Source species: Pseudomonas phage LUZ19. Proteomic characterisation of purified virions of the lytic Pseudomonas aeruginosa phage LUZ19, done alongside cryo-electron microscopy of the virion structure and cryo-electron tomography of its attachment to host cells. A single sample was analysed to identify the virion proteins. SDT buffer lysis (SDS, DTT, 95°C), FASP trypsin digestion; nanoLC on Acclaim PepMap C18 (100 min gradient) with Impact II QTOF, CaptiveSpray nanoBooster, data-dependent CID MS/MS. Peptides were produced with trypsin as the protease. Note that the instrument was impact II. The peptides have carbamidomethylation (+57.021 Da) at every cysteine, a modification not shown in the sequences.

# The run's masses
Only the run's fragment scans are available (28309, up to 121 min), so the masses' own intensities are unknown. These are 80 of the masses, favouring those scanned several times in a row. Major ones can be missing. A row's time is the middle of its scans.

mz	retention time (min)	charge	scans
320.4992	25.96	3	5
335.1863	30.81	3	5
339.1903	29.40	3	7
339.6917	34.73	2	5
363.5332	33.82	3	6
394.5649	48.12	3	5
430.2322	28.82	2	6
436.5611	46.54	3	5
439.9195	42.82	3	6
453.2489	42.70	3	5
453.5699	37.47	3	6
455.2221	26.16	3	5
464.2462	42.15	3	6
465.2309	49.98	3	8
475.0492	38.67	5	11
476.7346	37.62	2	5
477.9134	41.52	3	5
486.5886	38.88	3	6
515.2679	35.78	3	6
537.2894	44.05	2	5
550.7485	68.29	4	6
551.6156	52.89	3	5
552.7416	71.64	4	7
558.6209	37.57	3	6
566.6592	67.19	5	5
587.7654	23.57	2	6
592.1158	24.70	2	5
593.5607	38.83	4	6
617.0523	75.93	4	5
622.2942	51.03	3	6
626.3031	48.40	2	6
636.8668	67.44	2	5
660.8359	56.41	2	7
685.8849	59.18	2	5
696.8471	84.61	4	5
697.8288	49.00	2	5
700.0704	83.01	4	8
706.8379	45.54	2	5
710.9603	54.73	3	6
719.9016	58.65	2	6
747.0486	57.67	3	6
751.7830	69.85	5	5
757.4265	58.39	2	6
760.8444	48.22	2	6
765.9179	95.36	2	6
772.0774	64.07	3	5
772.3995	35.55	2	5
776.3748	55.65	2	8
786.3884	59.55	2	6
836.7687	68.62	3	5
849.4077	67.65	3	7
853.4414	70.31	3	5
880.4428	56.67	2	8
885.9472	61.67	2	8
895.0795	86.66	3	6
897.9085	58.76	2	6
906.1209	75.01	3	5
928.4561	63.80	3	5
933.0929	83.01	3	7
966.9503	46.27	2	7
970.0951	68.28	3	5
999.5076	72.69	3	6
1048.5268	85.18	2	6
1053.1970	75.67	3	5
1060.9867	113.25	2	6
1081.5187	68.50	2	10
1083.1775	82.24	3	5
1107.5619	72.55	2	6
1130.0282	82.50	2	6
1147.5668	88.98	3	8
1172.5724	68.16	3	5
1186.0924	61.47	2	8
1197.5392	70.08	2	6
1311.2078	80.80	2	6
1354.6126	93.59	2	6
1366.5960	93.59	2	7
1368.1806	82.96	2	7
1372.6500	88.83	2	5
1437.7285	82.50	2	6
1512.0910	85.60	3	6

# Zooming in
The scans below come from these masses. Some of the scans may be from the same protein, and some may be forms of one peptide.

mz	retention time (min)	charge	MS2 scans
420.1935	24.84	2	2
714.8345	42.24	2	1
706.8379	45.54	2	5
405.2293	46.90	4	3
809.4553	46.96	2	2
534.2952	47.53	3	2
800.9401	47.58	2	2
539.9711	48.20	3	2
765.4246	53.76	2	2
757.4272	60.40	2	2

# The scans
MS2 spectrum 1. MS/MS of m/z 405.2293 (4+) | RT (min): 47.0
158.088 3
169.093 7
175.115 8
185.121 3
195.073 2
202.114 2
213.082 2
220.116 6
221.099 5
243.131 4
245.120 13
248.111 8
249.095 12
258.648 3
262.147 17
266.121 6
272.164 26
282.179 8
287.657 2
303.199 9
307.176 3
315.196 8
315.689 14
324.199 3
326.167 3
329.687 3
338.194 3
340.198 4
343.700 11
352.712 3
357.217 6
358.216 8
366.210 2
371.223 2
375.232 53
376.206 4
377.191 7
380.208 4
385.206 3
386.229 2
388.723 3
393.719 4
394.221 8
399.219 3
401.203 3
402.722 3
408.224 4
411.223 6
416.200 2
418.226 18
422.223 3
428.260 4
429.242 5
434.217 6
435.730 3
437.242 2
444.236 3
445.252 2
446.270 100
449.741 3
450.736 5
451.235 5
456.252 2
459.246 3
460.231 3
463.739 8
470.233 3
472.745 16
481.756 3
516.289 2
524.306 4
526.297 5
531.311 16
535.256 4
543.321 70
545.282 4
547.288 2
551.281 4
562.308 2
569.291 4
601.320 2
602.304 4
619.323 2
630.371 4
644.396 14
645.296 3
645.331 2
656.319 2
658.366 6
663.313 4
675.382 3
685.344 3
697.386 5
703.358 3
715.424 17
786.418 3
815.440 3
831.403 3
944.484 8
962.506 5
Candidate peptides:
* QHKPAIETGLPALSR | 99%
Source protein: Head-tail connector protein (gp30, A9J7B4)
Peak annotations: 175.115 (y1), 243.131 (IE internal), 245.120 (y2-NH3), 248.111 (b2-H2O), 249.095 (b2-NH3), 262.147 (y2), 266.121 (b2), 272.164 (y5++), 282.179 (PAI internal), 329.687 (b6-NH3++), 338.194 (b6++), 357.217 (y7++), 358.216 (y3-NH3), 375.232 (y3), 376.206 (b3-H2O), 377.191 (b3-NH3), 393.719 (b7-H2O++), 394.221 (b3), 399.219 (y8-NH3++), 401.203 (IETG internal), 402.722 (b7++), 411.223 (PAIE internal), 428.260 (y4-H2O), 429.242 (y4-NH3), 444.236 (b8-H2O++), 446.270 (y4), 463.739 (y9-NH3++), 472.745 (b9-H2O++), 481.756 (b9++), 526.297 (y5-NH3), 543.321 (y5), 545.282 (b5-NH3), 562.308 (b5), 569.291 (PAIETG internal), 658.366 (b6-NH3), 675.382 (b6), 786.418 (b7-H2O), 944.484 (b9-H2O), 962.506 (b9)

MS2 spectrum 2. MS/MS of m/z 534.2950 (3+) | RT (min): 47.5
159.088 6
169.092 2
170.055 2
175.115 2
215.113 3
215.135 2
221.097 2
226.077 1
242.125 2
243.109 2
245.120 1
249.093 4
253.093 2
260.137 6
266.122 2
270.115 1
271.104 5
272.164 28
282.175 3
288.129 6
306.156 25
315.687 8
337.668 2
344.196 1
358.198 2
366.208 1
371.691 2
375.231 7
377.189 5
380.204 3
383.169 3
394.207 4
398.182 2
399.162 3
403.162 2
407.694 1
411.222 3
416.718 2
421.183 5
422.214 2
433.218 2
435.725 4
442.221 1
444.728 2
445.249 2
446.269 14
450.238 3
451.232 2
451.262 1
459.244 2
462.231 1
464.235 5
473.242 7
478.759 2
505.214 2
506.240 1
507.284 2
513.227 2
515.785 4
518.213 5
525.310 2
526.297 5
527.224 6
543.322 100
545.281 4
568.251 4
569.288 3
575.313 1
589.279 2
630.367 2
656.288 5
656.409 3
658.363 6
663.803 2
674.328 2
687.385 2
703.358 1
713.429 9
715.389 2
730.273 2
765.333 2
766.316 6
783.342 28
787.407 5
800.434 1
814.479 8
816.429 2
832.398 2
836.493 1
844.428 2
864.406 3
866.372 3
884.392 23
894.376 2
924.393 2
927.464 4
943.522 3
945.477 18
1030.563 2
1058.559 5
Against scan 1, this peptide measures about 17.02 Da lighter. Recurring here: that scan's y3, y4, y5 and y5++. Moved by the same mass, divided by the ion's charge: that scan's b2 to 249.093, b3 to 377.189, b5 to 545.281, b6 to 658.363, b7++ to 394.207.
Candidate peptides:
* [Gln->pyro-Glu]-QHKPAIETGLPALSR | 99%
Source protein: Head-tail connector protein (gp30, A9J7B4)
Peak annotations: 245.120 (y2-NH3), 249.093 (b2), 272.164 (y5++), 375.231 (y3), 377.189 (b3), 394.207 (b7++), 411.222 (PAIE internal), 435.725 (b8-H2O++), 444.728 (b8++), 446.269 (y4), 464.235 (b9-H2O++), 473.242 (b9++), 525.310 (y5-H2O), 526.297 (y5-NH3), 543.322 (y5), 545.281 (b5), 569.288 (PAIETG internal), 630.367 (a6), 656.409 (y6), 658.363 (b6), 713.429 (y7), 787.407 (b7), 814.479 (y8), 927.464 (b9-H2O), 943.522 (y9), 945.477 (b9), 1030.563 (a10), 1058.559 (b10)

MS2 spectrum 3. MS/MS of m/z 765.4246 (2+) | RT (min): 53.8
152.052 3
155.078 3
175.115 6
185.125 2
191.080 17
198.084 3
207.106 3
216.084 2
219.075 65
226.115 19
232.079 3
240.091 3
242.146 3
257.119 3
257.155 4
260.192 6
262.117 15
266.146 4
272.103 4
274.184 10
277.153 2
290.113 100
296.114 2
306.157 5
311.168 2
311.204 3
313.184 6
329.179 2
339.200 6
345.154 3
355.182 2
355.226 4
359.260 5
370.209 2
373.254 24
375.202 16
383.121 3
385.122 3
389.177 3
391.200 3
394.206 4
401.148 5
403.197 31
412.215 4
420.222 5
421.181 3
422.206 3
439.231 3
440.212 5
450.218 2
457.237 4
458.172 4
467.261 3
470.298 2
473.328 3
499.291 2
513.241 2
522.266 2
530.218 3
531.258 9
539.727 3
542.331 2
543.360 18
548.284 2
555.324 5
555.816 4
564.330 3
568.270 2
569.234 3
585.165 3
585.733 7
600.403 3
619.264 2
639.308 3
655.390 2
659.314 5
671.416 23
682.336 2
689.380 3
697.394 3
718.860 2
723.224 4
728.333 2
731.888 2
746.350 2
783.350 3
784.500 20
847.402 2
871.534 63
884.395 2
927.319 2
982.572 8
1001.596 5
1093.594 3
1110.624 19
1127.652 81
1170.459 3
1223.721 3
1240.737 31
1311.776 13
Candidate peptides:
* M[Oxidation]AAIQQSLQAVVVR | 99%
Source protein: Head-tail connector protein (gp30, A9J7B4)
Peak annotations: 262.117 (a3), 272.103 (b3-H2O), 274.184 (y2), 290.113 (b3), 311.168 (QSL-H2O internal), 313.184 (AIQ internal), 329.179 (QSL internal), 339.200 (b4-CH4SO), 370.209 (IQQ internal), 373.254 (y3), 375.202 (a4), 403.197 (b4), 457.237 (IQQS internal), 467.261 (b5-CH4SO), 513.241 (b5-H2O), 531.258 (b5), 543.360 (y5), 555.324 (y10-H2O++), 555.816 (y10-NH3++), 564.330 (y10++), 659.314 (b6), 671.416 (y6), 728.333 (b7-H2O), 746.350 (b7), 784.500 (y7), 871.534 (y8), 982.572 (y9-NH3), 1093.594 (b11-CH4SO), 1110.624 (y10-NH3), 1127.652 (y10), 1223.721 (y11-NH3), 1240.737 (y11), 1311.776 (y12)

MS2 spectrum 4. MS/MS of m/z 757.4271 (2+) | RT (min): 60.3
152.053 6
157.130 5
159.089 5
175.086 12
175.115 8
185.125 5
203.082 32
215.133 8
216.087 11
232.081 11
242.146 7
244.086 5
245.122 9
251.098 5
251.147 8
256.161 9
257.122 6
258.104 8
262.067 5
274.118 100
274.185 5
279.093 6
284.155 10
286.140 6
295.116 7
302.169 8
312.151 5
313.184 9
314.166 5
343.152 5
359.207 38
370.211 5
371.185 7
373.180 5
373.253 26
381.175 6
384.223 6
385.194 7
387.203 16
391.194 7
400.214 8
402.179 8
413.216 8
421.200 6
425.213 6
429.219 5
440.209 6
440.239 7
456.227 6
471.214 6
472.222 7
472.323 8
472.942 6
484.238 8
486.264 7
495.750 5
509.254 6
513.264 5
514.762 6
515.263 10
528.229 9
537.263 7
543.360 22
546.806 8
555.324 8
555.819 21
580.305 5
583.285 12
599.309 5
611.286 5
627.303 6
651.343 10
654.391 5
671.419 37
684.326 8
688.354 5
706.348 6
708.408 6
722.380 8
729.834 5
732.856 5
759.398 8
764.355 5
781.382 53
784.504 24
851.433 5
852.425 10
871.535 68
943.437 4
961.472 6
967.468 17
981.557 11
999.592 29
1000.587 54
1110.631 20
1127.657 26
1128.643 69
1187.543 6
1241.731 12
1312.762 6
Compared with scan 3, the neutral mass is about 16.00 Da lighter. Shared peaks include that scan's y2, y3, y5, y6, y7, y8 and y10. Moved by the same mass: scan 3's b3 to 274.118, b4 to 387.203, b5 to 515.263.
Candidate peptides:
* MAAIQQSLQAVVVR | 99%
Source protein: Head-tail connector protein (gp30, A9J7B4)
Peak annotations: 203.082 (b2), 274.118 (b3), 274.185 (y2), 313.184 (AIQ internal), 359.207 (a4), 373.253 (y3), 384.223 (AAIQ internal), 387.203 (b4), 472.323 (y4), 515.263 (b5), 543.360 (y5), 555.324 (y10-H2O++), 555.819 (y10-NH3++), 654.391 (y6-NH3), 671.419 (y6), 784.504 (y7), 871.535 (y8), 999.592 (y9), 1110.631 (y10-NH3), 1127.657 (y10)

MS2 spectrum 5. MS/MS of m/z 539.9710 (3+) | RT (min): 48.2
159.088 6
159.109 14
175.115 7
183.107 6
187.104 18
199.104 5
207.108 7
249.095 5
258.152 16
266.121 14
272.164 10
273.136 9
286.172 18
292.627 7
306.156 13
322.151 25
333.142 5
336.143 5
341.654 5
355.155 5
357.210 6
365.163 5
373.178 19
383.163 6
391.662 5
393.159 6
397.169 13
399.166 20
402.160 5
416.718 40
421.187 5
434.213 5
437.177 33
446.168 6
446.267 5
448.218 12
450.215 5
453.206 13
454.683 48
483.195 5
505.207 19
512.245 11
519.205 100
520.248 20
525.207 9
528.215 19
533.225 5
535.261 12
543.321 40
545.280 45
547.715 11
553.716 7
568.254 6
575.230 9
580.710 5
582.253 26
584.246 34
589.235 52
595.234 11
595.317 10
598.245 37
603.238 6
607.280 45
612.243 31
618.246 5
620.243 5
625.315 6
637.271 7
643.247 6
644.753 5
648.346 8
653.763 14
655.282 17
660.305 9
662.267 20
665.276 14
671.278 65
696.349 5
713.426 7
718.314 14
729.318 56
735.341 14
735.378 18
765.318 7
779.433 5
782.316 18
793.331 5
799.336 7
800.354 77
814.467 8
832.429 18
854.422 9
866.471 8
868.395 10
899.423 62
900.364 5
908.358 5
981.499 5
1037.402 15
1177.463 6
Same neutral mass as scan 1, in a different charge state. Recurring here: scan 1's b2, y1, y4, y5, y5++ and y7++.
Candidate peptides:
* QHKPAIETGLPALSR | 90%
Source protein: Head-tail connector protein (gp30, A9J7B4)
Peak annotations: 175.115 (y1), 249.095 (b2-NH3), 266.121 (b2), 272.164 (y5++), 357.210 (y7++), 446.267 (y4), 543.321 (y5), 545.280 (b5-NH3), 713.426 (y7), 814.467 (y8)

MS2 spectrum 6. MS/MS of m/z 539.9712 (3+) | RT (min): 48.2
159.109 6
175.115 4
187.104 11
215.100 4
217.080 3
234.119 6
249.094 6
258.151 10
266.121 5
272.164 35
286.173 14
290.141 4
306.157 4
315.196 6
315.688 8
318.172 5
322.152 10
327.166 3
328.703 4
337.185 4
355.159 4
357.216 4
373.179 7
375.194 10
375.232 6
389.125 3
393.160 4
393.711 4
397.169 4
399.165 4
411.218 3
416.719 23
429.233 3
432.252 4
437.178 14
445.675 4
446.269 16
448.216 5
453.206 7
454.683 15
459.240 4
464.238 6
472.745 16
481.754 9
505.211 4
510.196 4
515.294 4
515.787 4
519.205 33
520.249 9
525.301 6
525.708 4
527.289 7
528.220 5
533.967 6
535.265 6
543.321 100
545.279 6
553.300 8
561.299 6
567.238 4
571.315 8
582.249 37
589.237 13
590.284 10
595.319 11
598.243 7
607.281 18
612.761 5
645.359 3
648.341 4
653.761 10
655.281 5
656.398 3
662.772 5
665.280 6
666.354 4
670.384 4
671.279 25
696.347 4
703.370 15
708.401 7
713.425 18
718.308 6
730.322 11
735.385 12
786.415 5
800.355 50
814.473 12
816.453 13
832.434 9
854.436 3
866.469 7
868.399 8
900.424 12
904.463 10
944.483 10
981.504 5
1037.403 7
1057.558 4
Same precursor as scan 5 and at about the same time. Shared peaks include scan 5's b2, y4, y5, y5++, y7, y7++ and y8.
Candidate peptides:
* QHKPAIETGLPALSR | 99%
Source protein: Head-tail connector protein (gp30, A9J7B4)
Peak annotations: 249.094 (b2-NH3), 266.121 (b2), 272.164 (y5++), 328.703 (y6++), 357.216 (y7++), 375.232 (y3), 393.711 (b7-H2O++), 411.218 (PAIE internal), 446.269 (y4), 472.745 (b9-H2O++), 481.754 (b9++), 533.967 (prec-H2O+++), 543.321 (y5), 545.279 (b5-NH3), 656.398 (y6), 713.425 (y7), 786.415 (b7-H2O), 814.473 (y8), 944.483 (b9-H2O)

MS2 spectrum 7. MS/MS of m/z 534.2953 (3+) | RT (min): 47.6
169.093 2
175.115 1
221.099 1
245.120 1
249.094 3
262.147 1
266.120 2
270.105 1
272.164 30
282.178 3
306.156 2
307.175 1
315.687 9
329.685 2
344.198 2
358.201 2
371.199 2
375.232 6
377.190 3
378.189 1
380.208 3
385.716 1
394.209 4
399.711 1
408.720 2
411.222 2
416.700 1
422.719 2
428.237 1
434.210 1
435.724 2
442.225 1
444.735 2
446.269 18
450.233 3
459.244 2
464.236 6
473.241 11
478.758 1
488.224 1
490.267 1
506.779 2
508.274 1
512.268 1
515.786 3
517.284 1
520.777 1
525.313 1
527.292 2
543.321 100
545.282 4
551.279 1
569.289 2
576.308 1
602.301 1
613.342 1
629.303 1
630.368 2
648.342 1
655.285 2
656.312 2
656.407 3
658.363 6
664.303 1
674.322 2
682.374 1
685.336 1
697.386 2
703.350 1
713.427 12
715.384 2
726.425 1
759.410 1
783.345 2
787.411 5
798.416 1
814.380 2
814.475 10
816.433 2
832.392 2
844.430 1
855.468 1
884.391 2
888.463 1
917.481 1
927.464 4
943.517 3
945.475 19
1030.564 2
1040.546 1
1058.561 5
Same precursor as scan 2 and at about the same time. Shared peaks include scan 2's y3, y4, y5, y5++, y6, y7, y8 and y9.
Candidate peptides:
* [Gln->pyro-Glu]-QHKPAIETGLPALSR | 99%
Source protein: Head-tail connector protein (gp30, A9J7B4)
Peak annotations: 245.120 (y2-NH3), 249.094 (b2), 262.147 (y2), 272.164 (y5++), 282.178 (PAI internal), 329.685 (b6++), 375.232 (y3), 377.190 (b3), 394.209 (b7++), 411.222 (PAIE internal), 435.724 (b8-H2O++), 444.735 (b8++), 446.269 (y4), 464.236 (b9-H2O++), 473.241 (b9++), 512.268 (PAIET internal), 517.284 (a5), 520.777 (b10-H2O++), 525.313 (y5-H2O), 543.321 (y5), 545.282 (b5), 569.289 (PAIETG internal), 630.368 (a6), 656.407 (y6), 658.363 (b6), 713.427 (y7), 759.410 (a7), 787.411 (b7), 814.475 (y8), 888.463 (b8), 917.481 (a9), 927.464 (b9-H2O), 943.517 (y9), 945.475 (b9), 1030.564 (a10), 1040.546 (b10-H2O), 1058.561 (b10)

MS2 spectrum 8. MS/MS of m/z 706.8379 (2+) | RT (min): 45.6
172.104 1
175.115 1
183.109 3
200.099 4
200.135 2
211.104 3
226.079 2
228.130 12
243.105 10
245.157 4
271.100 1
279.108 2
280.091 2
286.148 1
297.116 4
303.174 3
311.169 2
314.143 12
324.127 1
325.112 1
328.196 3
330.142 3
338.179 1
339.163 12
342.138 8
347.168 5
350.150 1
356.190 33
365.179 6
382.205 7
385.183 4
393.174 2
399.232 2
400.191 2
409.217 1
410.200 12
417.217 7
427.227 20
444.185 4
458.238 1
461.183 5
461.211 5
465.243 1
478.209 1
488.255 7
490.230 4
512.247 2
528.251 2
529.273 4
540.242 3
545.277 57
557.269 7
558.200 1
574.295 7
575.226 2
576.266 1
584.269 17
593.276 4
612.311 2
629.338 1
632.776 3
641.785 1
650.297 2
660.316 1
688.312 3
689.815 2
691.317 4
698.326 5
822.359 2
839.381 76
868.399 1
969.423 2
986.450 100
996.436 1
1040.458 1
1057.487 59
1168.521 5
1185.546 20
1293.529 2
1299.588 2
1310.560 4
Candidate peptides:
* LNQAFMYGANQR | 99%
Source protein: Head-tail connector protein (gp30, A9J7B4)
Peak annotations: 211.104 (b2-NH3), 228.130 (b2), 286.148 (y2-NH3), 303.174 (y2), 314.143 (NQA internal), 328.196 (a3), 338.179 (b3-H2O), 339.163 (b3-NH3), 347.168 (QAF internal), 350.150 (AFM internal), 356.190 (b3), 399.232 (a4), 400.191 (y3-NH3), 409.217 (b4-H2O), 410.200 (b4-NH3), 417.217 (y3), 427.227 (b4), 461.211 (NQAF internal), 478.209 (QAFM internal), 488.255 (y4), 528.251 (y5-NH3), 545.277 (y5), 557.269 (b5-NH3), 574.295 (b5), 593.276 (y10++), 641.785 (y11-NH3++), 650.297 (y11++), 688.312 (b6-NH3), 691.317 (y6-NH3), 698.326 (prec-NH3++), 822.359 (y7-NH3), 839.381 (y7), 868.399 (b7), 969.423 (y8-NH3), 986.450 (y8), 1040.458 (y9-NH3), 1057.487 (y9), 1168.521 (y10-NH3), 1185.546 (y10), 1299.588 (y11)

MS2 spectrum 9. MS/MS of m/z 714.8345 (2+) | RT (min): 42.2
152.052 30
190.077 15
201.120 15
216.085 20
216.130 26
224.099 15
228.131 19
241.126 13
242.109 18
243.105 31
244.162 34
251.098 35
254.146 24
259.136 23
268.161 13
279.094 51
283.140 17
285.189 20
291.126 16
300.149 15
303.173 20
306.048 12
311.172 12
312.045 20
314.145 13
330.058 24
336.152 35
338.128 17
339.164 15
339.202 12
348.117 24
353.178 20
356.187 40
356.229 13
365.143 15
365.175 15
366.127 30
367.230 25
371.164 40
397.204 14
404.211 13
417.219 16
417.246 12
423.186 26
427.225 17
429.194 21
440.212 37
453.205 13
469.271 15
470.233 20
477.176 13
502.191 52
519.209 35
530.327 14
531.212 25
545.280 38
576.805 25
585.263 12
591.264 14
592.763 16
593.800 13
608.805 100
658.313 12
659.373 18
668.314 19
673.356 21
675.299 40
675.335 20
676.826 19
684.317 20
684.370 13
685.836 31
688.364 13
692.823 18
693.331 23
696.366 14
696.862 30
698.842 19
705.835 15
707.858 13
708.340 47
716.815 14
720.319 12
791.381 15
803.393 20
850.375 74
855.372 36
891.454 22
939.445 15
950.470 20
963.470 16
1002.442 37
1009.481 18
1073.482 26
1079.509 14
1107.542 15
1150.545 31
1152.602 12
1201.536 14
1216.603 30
Compared with scan 8, the neutral mass is about 15.99 Da heavier. Shared peaks include that scan's b2, b3, b4, y2, y3 and y5. Shifted by that mass: scan 8's y7 to 855.372, y8 to 1002.442, y9 to 1073.482, y10 to 1201.536.
Candidate peptides:
* LNQAFM[Oxidation]YGANQR | 99%
Source protein: Head-tail connector protein (gp30, A9J7B4)
Peak annotations: 228.131 (b2), 303.173 (y2), 339.164 (b3-NH3), 356.187 (b3), 417.219 (y3), 427.225 (b4), 545.280 (y5), 592.763 (y10-NH3++), 705.835 (prec-H2O++), 708.340 (y6), 791.381 (y7-CH4SO), 855.372 (y7), 1002.442 (y8), 1009.481 (y9-CH4SO), 1073.482 (y9), 1201.536 (y10)

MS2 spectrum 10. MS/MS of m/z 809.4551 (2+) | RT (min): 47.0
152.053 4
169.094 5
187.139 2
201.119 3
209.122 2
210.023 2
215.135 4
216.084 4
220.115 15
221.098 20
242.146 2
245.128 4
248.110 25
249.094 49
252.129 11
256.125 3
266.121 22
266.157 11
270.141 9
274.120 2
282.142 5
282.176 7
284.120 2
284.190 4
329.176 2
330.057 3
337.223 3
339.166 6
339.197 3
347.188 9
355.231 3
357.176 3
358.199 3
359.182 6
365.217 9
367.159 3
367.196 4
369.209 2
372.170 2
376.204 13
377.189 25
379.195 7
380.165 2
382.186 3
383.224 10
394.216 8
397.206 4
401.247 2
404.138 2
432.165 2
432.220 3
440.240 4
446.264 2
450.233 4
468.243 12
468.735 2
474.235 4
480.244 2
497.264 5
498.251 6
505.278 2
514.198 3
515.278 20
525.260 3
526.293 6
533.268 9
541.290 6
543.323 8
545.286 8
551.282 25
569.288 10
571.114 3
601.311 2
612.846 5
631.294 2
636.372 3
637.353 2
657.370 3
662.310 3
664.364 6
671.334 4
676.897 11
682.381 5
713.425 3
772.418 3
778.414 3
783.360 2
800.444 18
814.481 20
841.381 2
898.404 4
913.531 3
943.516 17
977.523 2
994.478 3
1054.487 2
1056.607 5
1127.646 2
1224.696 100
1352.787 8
Same neutral mass as scan 6, in a different charge state. Recurring here: that scan's b2, y4, y5, y7 and y8.
Candidate peptides:
* QHKPAIETGLPALSR | 99%
Source protein: Head-tail connector protein (gp30, A9J7B4)
Peak annotations: 245.128 (y2-NH3), 248.110 (b2-H2O), 249.094 (b2-NH3), 266.121 (b2), 369.209 (TGLP internal), 376.204 (b3-H2O), 377.189 (b3-NH3), 394.216 (b3), 446.264 (y4), 526.293 (y5-NH3), 543.323 (y5), 545.286 (b5-NH3), 569.288 (PAIETG internal), 612.846 (y12++), 676.897 (y13++), 713.425 (y7), 800.444 (prec-H2O++), 814.481 (y8), 943.516 (y9), 1056.607 (y10), 1127.646 (y11), 1224.696 (y12), 1352.787 (y13)

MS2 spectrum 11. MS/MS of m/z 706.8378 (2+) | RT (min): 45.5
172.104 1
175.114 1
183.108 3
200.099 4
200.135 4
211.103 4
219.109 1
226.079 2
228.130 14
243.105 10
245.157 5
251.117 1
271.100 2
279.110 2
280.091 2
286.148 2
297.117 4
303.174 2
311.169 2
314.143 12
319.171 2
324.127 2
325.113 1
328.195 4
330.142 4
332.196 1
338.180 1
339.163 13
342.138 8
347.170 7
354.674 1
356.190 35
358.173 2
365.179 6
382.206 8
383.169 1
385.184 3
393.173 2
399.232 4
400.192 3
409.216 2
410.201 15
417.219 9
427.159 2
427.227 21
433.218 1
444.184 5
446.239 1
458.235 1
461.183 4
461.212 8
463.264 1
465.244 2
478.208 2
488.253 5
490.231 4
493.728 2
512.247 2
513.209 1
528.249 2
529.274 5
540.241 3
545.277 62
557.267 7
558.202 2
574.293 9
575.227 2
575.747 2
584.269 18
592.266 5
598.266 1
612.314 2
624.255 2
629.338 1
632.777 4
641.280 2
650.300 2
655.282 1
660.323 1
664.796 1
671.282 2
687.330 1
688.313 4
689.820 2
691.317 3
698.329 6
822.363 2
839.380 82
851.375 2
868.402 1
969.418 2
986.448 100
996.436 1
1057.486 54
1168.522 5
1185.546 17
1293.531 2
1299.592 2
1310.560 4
Same precursor as scan 8 and at about the same time. Recurring here: scan 8's y4, y5, y7, y8, y9, y10, y11 and y11++.
Candidate peptides:
* LNQAFMYGANQR | 99%
Source protein: Head-tail connector protein (gp30, A9J7B4)
Peak annotations: 228.130 (b2), 286.148 (y2-NH3), 303.174 (y2), 314.143 (NQA internal), 328.195 (a3), 338.180 (b3-H2O), 339.163 (b3-NH3), 347.170 (QAF internal), 354.674 (y6++), 356.190 (b3), 399.232 (a4), 400.192 (y3-NH3), 409.216 (b4-H2O), 410.201 (b4-NH3), 417.219 (y3), 427.227 (b4), 461.212 (NQAF internal), 478.208 (QAFM internal), 488.253 (y4), 493.728 (y8++), 528.249 (y5-NH3), 545.277 (y5), 557.267 (b5-NH3), 574.293 (b5), 650.300 (y11++), 687.330 (b6-H2O), 688.313 (b6-NH3), 691.317 (y6-NH3), 698.329 (prec-NH3++), 822.363 (y7-NH3), 839.380 (y7), 851.375 (b7-NH3), 868.402 (b7), 969.418 (y8-NH3), 986.448 (y8), 1057.486 (y9), 1168.522 (y10-NH3), 1185.546 (y10), 1299.592 (y11)

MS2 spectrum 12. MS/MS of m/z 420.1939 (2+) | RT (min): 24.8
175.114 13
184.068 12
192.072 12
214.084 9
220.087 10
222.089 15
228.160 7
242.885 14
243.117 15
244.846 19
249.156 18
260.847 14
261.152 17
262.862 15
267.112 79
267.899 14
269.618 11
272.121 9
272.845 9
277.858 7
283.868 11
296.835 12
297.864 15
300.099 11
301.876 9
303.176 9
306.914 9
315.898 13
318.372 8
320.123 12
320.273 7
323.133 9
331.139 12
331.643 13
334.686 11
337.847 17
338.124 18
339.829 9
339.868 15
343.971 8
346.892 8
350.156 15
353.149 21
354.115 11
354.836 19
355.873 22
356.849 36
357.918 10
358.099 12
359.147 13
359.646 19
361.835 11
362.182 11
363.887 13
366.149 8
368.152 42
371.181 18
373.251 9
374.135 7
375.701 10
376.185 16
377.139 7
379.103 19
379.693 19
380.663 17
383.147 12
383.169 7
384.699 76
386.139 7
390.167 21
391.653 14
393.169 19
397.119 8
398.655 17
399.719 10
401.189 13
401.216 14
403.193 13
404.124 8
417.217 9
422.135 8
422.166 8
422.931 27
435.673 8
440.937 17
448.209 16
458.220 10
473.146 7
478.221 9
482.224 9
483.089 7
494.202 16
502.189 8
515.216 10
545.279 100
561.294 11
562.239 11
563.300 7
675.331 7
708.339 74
Relative to scan 11, the neutral mass is about 573.29 Da lighter. Shared peaks include scan 11's y2, y3 and y5.
Candidate peptides:
* MYGANQR | 90%
Source protein: Head-tail connector protein (gp30, A9J7B4)
Peak annotations: 267.112 (a2), 303.176 (y2), 417.217 (y3), 545.279 (y5), 708.339 (y6)

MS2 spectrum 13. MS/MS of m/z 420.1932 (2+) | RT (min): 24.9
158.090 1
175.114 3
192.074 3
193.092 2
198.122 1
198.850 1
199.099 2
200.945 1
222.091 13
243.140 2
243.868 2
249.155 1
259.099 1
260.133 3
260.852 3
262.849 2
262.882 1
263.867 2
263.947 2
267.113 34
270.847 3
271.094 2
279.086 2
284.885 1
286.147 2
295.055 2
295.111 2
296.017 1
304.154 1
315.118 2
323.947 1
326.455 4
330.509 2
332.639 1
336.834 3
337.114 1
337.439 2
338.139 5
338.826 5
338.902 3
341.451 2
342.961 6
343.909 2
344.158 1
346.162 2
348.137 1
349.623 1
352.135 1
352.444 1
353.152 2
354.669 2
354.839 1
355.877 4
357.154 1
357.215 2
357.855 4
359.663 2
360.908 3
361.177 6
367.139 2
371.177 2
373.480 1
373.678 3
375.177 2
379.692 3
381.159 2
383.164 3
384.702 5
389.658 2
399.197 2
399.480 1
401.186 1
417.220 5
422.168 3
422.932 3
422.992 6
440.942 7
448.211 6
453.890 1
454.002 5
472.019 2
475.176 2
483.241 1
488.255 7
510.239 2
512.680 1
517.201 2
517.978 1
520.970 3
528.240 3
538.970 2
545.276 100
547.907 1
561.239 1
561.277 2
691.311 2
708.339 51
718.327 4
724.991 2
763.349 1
Same precursor as scan 12 and at about the same time. Recurring here: that scan's y3, y5 and y6.
Candidate peptides:
* MYGANQR | 80%
* anything else | 20%
Source protein: Head-tail connector protein (gp30, A9J7B4), if the peptide is right
Peak annotations: 158.090 (y1-NH3), 267.113 (a2), 286.147 (y2-NH3), 295.111 (b2), 346.162 (y6-NH3++), 352.135 (b3), 354.669 (y6++), 417.220 (y3), 488.255 (y4), 545.276 (y5), 691.311 (y6-NH3), 708.339 (y6)

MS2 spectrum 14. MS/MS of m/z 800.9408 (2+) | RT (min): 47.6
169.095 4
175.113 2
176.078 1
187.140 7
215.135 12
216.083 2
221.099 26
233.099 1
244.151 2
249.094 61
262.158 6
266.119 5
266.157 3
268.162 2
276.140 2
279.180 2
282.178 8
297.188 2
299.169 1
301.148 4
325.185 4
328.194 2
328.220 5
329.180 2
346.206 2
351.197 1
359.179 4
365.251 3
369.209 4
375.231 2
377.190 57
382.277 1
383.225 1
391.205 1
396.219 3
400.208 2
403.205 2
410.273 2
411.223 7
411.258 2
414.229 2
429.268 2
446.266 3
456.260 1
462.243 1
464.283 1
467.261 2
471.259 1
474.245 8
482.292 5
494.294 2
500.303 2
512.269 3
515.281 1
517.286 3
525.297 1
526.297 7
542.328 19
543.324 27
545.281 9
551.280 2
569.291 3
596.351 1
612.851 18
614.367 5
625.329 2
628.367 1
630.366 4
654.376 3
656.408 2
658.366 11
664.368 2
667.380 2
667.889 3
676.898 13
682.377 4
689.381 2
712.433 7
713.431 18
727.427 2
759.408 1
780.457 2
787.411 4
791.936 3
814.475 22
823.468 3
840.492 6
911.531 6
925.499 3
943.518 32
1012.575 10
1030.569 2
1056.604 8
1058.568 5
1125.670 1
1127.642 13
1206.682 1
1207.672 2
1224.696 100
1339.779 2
Same neutral mass as scan 7, in a different charge state and at about the same time. Shared peaks include that scan's b10, y3, y4, y5, y6, y7, y8 and y9.
Candidate peptides:
* [Gln->pyro-Glu]-QHKPAIETGLPALSR | 99%
Source protein: Head-tail connector protein (gp30, A9J7B4)
Peak annotations: 221.099 (a2), 249.094 (b2), 359.179 (b3-H2O), 375.231 (y3), 377.190 (b3), 410.273 (KPAI internal), 411.223 (PAIE internal), 446.266 (y4), 474.245 (b4), 512.269 (PAIET internal), 517.286 (a5), 526.297 (y5-NH3), 543.324 (y5), 545.281 (b5), 569.291 (PAIETG internal), 612.851 (y12++), 656.408 (y6), 658.366 (b6), 667.889 (y13-H2O++), 676.898 (y13++), 713.431 (y7), 787.411 (b7), 791.936 (prec-H2O++), 814.475 (y8), 925.499 (y9-H2O), 943.518 (y9), 1030.569 (a10), 1056.604 (y10), 1058.568 (b10), 1127.642 (y11), 1206.682 (y12-H2O), 1207.672 (y12-NH3), 1224.696 (y12)

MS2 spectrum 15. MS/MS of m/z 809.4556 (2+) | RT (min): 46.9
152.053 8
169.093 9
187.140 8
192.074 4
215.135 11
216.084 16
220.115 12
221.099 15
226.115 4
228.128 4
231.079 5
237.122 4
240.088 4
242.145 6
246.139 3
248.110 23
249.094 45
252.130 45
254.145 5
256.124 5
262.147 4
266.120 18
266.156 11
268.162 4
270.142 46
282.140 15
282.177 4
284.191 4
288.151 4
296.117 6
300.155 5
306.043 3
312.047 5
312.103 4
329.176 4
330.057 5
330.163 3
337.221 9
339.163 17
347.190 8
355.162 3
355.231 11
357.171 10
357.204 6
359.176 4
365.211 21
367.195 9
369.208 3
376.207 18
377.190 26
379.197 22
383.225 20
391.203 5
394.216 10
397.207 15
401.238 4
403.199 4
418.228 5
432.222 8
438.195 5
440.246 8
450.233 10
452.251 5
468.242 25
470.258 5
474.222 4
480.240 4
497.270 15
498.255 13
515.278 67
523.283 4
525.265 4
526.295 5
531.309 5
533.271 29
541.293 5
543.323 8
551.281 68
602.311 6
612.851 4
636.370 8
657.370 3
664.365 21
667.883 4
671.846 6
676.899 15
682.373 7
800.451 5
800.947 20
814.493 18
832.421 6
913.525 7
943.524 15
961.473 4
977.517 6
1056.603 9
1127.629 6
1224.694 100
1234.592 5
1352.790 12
Same precursor as scan 10 and at about the same time. Shared peaks include that scan's y8, y9, y10, y11, y12, y12++, y13 and y13++.
Candidate peptides:
* QHKPAIETGLPALSR | 99%
Source protein: Head-tail connector protein (gp30, A9J7B4)
Peak annotations: 248.110 (b2-H2O), 249.094 (b2-NH3), 262.147 (y2), 266.120 (b2), 376.207 (b3-H2O), 377.190 (b3-NH3), 394.216 (b3), 526.295 (y5-NH3), 543.323 (y5), 612.851 (y12++), 657.370 (b6-H2O), 667.883 (y13-H2O++), 676.899 (y13++), 800.451 (prec-H2O++), 800.947 (prec-NH3++), 814.493 (y8), 943.524 (y9), 1056.603 (y10), 1127.629 (y11), 1224.694 (y12), 1352.790 (y13)

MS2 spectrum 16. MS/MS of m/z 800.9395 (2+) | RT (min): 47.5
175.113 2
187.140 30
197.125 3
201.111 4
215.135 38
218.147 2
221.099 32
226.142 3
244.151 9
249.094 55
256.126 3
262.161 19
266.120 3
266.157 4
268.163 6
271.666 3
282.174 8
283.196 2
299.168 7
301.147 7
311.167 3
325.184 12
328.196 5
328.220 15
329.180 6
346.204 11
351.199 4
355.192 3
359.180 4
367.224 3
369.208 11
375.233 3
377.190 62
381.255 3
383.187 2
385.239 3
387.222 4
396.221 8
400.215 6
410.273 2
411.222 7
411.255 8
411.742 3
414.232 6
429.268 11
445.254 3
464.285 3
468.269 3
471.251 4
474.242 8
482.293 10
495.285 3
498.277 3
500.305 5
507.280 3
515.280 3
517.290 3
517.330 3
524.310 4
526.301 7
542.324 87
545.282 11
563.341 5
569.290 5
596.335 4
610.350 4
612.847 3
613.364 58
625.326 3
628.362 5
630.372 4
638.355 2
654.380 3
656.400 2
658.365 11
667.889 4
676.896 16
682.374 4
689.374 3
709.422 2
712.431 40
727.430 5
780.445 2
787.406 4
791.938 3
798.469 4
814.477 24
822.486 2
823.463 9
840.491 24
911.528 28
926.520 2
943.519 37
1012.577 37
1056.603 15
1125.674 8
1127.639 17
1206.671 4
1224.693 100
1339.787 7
Same neutral mass as scan 7, at another charge and at about the same time. The peaks in common include that scan's b3, b5, b6, b7, y3, y6, y8 and y9.
Candidate peptides:
* [Gln->pyro-Glu]-QHKPAIETGLPALSR | 99%
Source protein: Head-tail connector protein (gp30, A9J7B4)
Peak annotations: 221.099 (a2), 249.094 (b2), 268.163 (GLP internal), 359.180 (b3-H2O), 375.233 (y3), 377.190 (b3), 410.273 (KPAI internal), 411.222 (PAIE internal), 474.242 (b4), 517.290 (a5), 526.301 (y5-NH3), 545.282 (b5), 569.290 (PAIETG internal), 612.847 (y12++), 630.372 (a6), 656.400 (y6), 658.365 (b6), 667.889 (y13-H2O++), 676.896 (y13++), 787.406 (b7), 791.938 (prec-H2O++), 814.477 (y8), 943.519 (y9), 1056.603 (y10), 1127.639 (y11), 1206.671 (y12-H2O), 1224.693 (y12)

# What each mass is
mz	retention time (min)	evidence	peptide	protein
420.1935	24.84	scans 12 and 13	MYGANQR	gp30
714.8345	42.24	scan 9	LNQAFM[Oxidation]YGANQR	gp30
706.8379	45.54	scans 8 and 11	LNQAFMYGANQR	gp30
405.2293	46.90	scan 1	QHKPAIETGLPALSR	gp30
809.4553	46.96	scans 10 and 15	QHKPAIETGLPALSR	gp30
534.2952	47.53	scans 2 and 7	[Gln->pyro-Glu]-QHKPAIETGLPALSR	gp30
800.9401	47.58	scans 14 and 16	[Gln->pyro-Glu]-QHKPAIETGLPALSR	gp30
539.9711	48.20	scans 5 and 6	QHKPAIETGLPALSR	gp30
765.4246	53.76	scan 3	M[Oxidation]AAIQQSLQAVVVR	gp30
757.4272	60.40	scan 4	MAAIQQSLQAVVVR	gp30

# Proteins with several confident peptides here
- Scans 1, 2, 3, 4, 5, 6, 7, 8, 9, 10, 11, 12, 14, 15 and 16: 4 peptides of Head-tail connector protein (gp30, A9J7B4). These scans cover residues 326-351 and 407-421 of its 510 residues. Scan 13 may belong here too.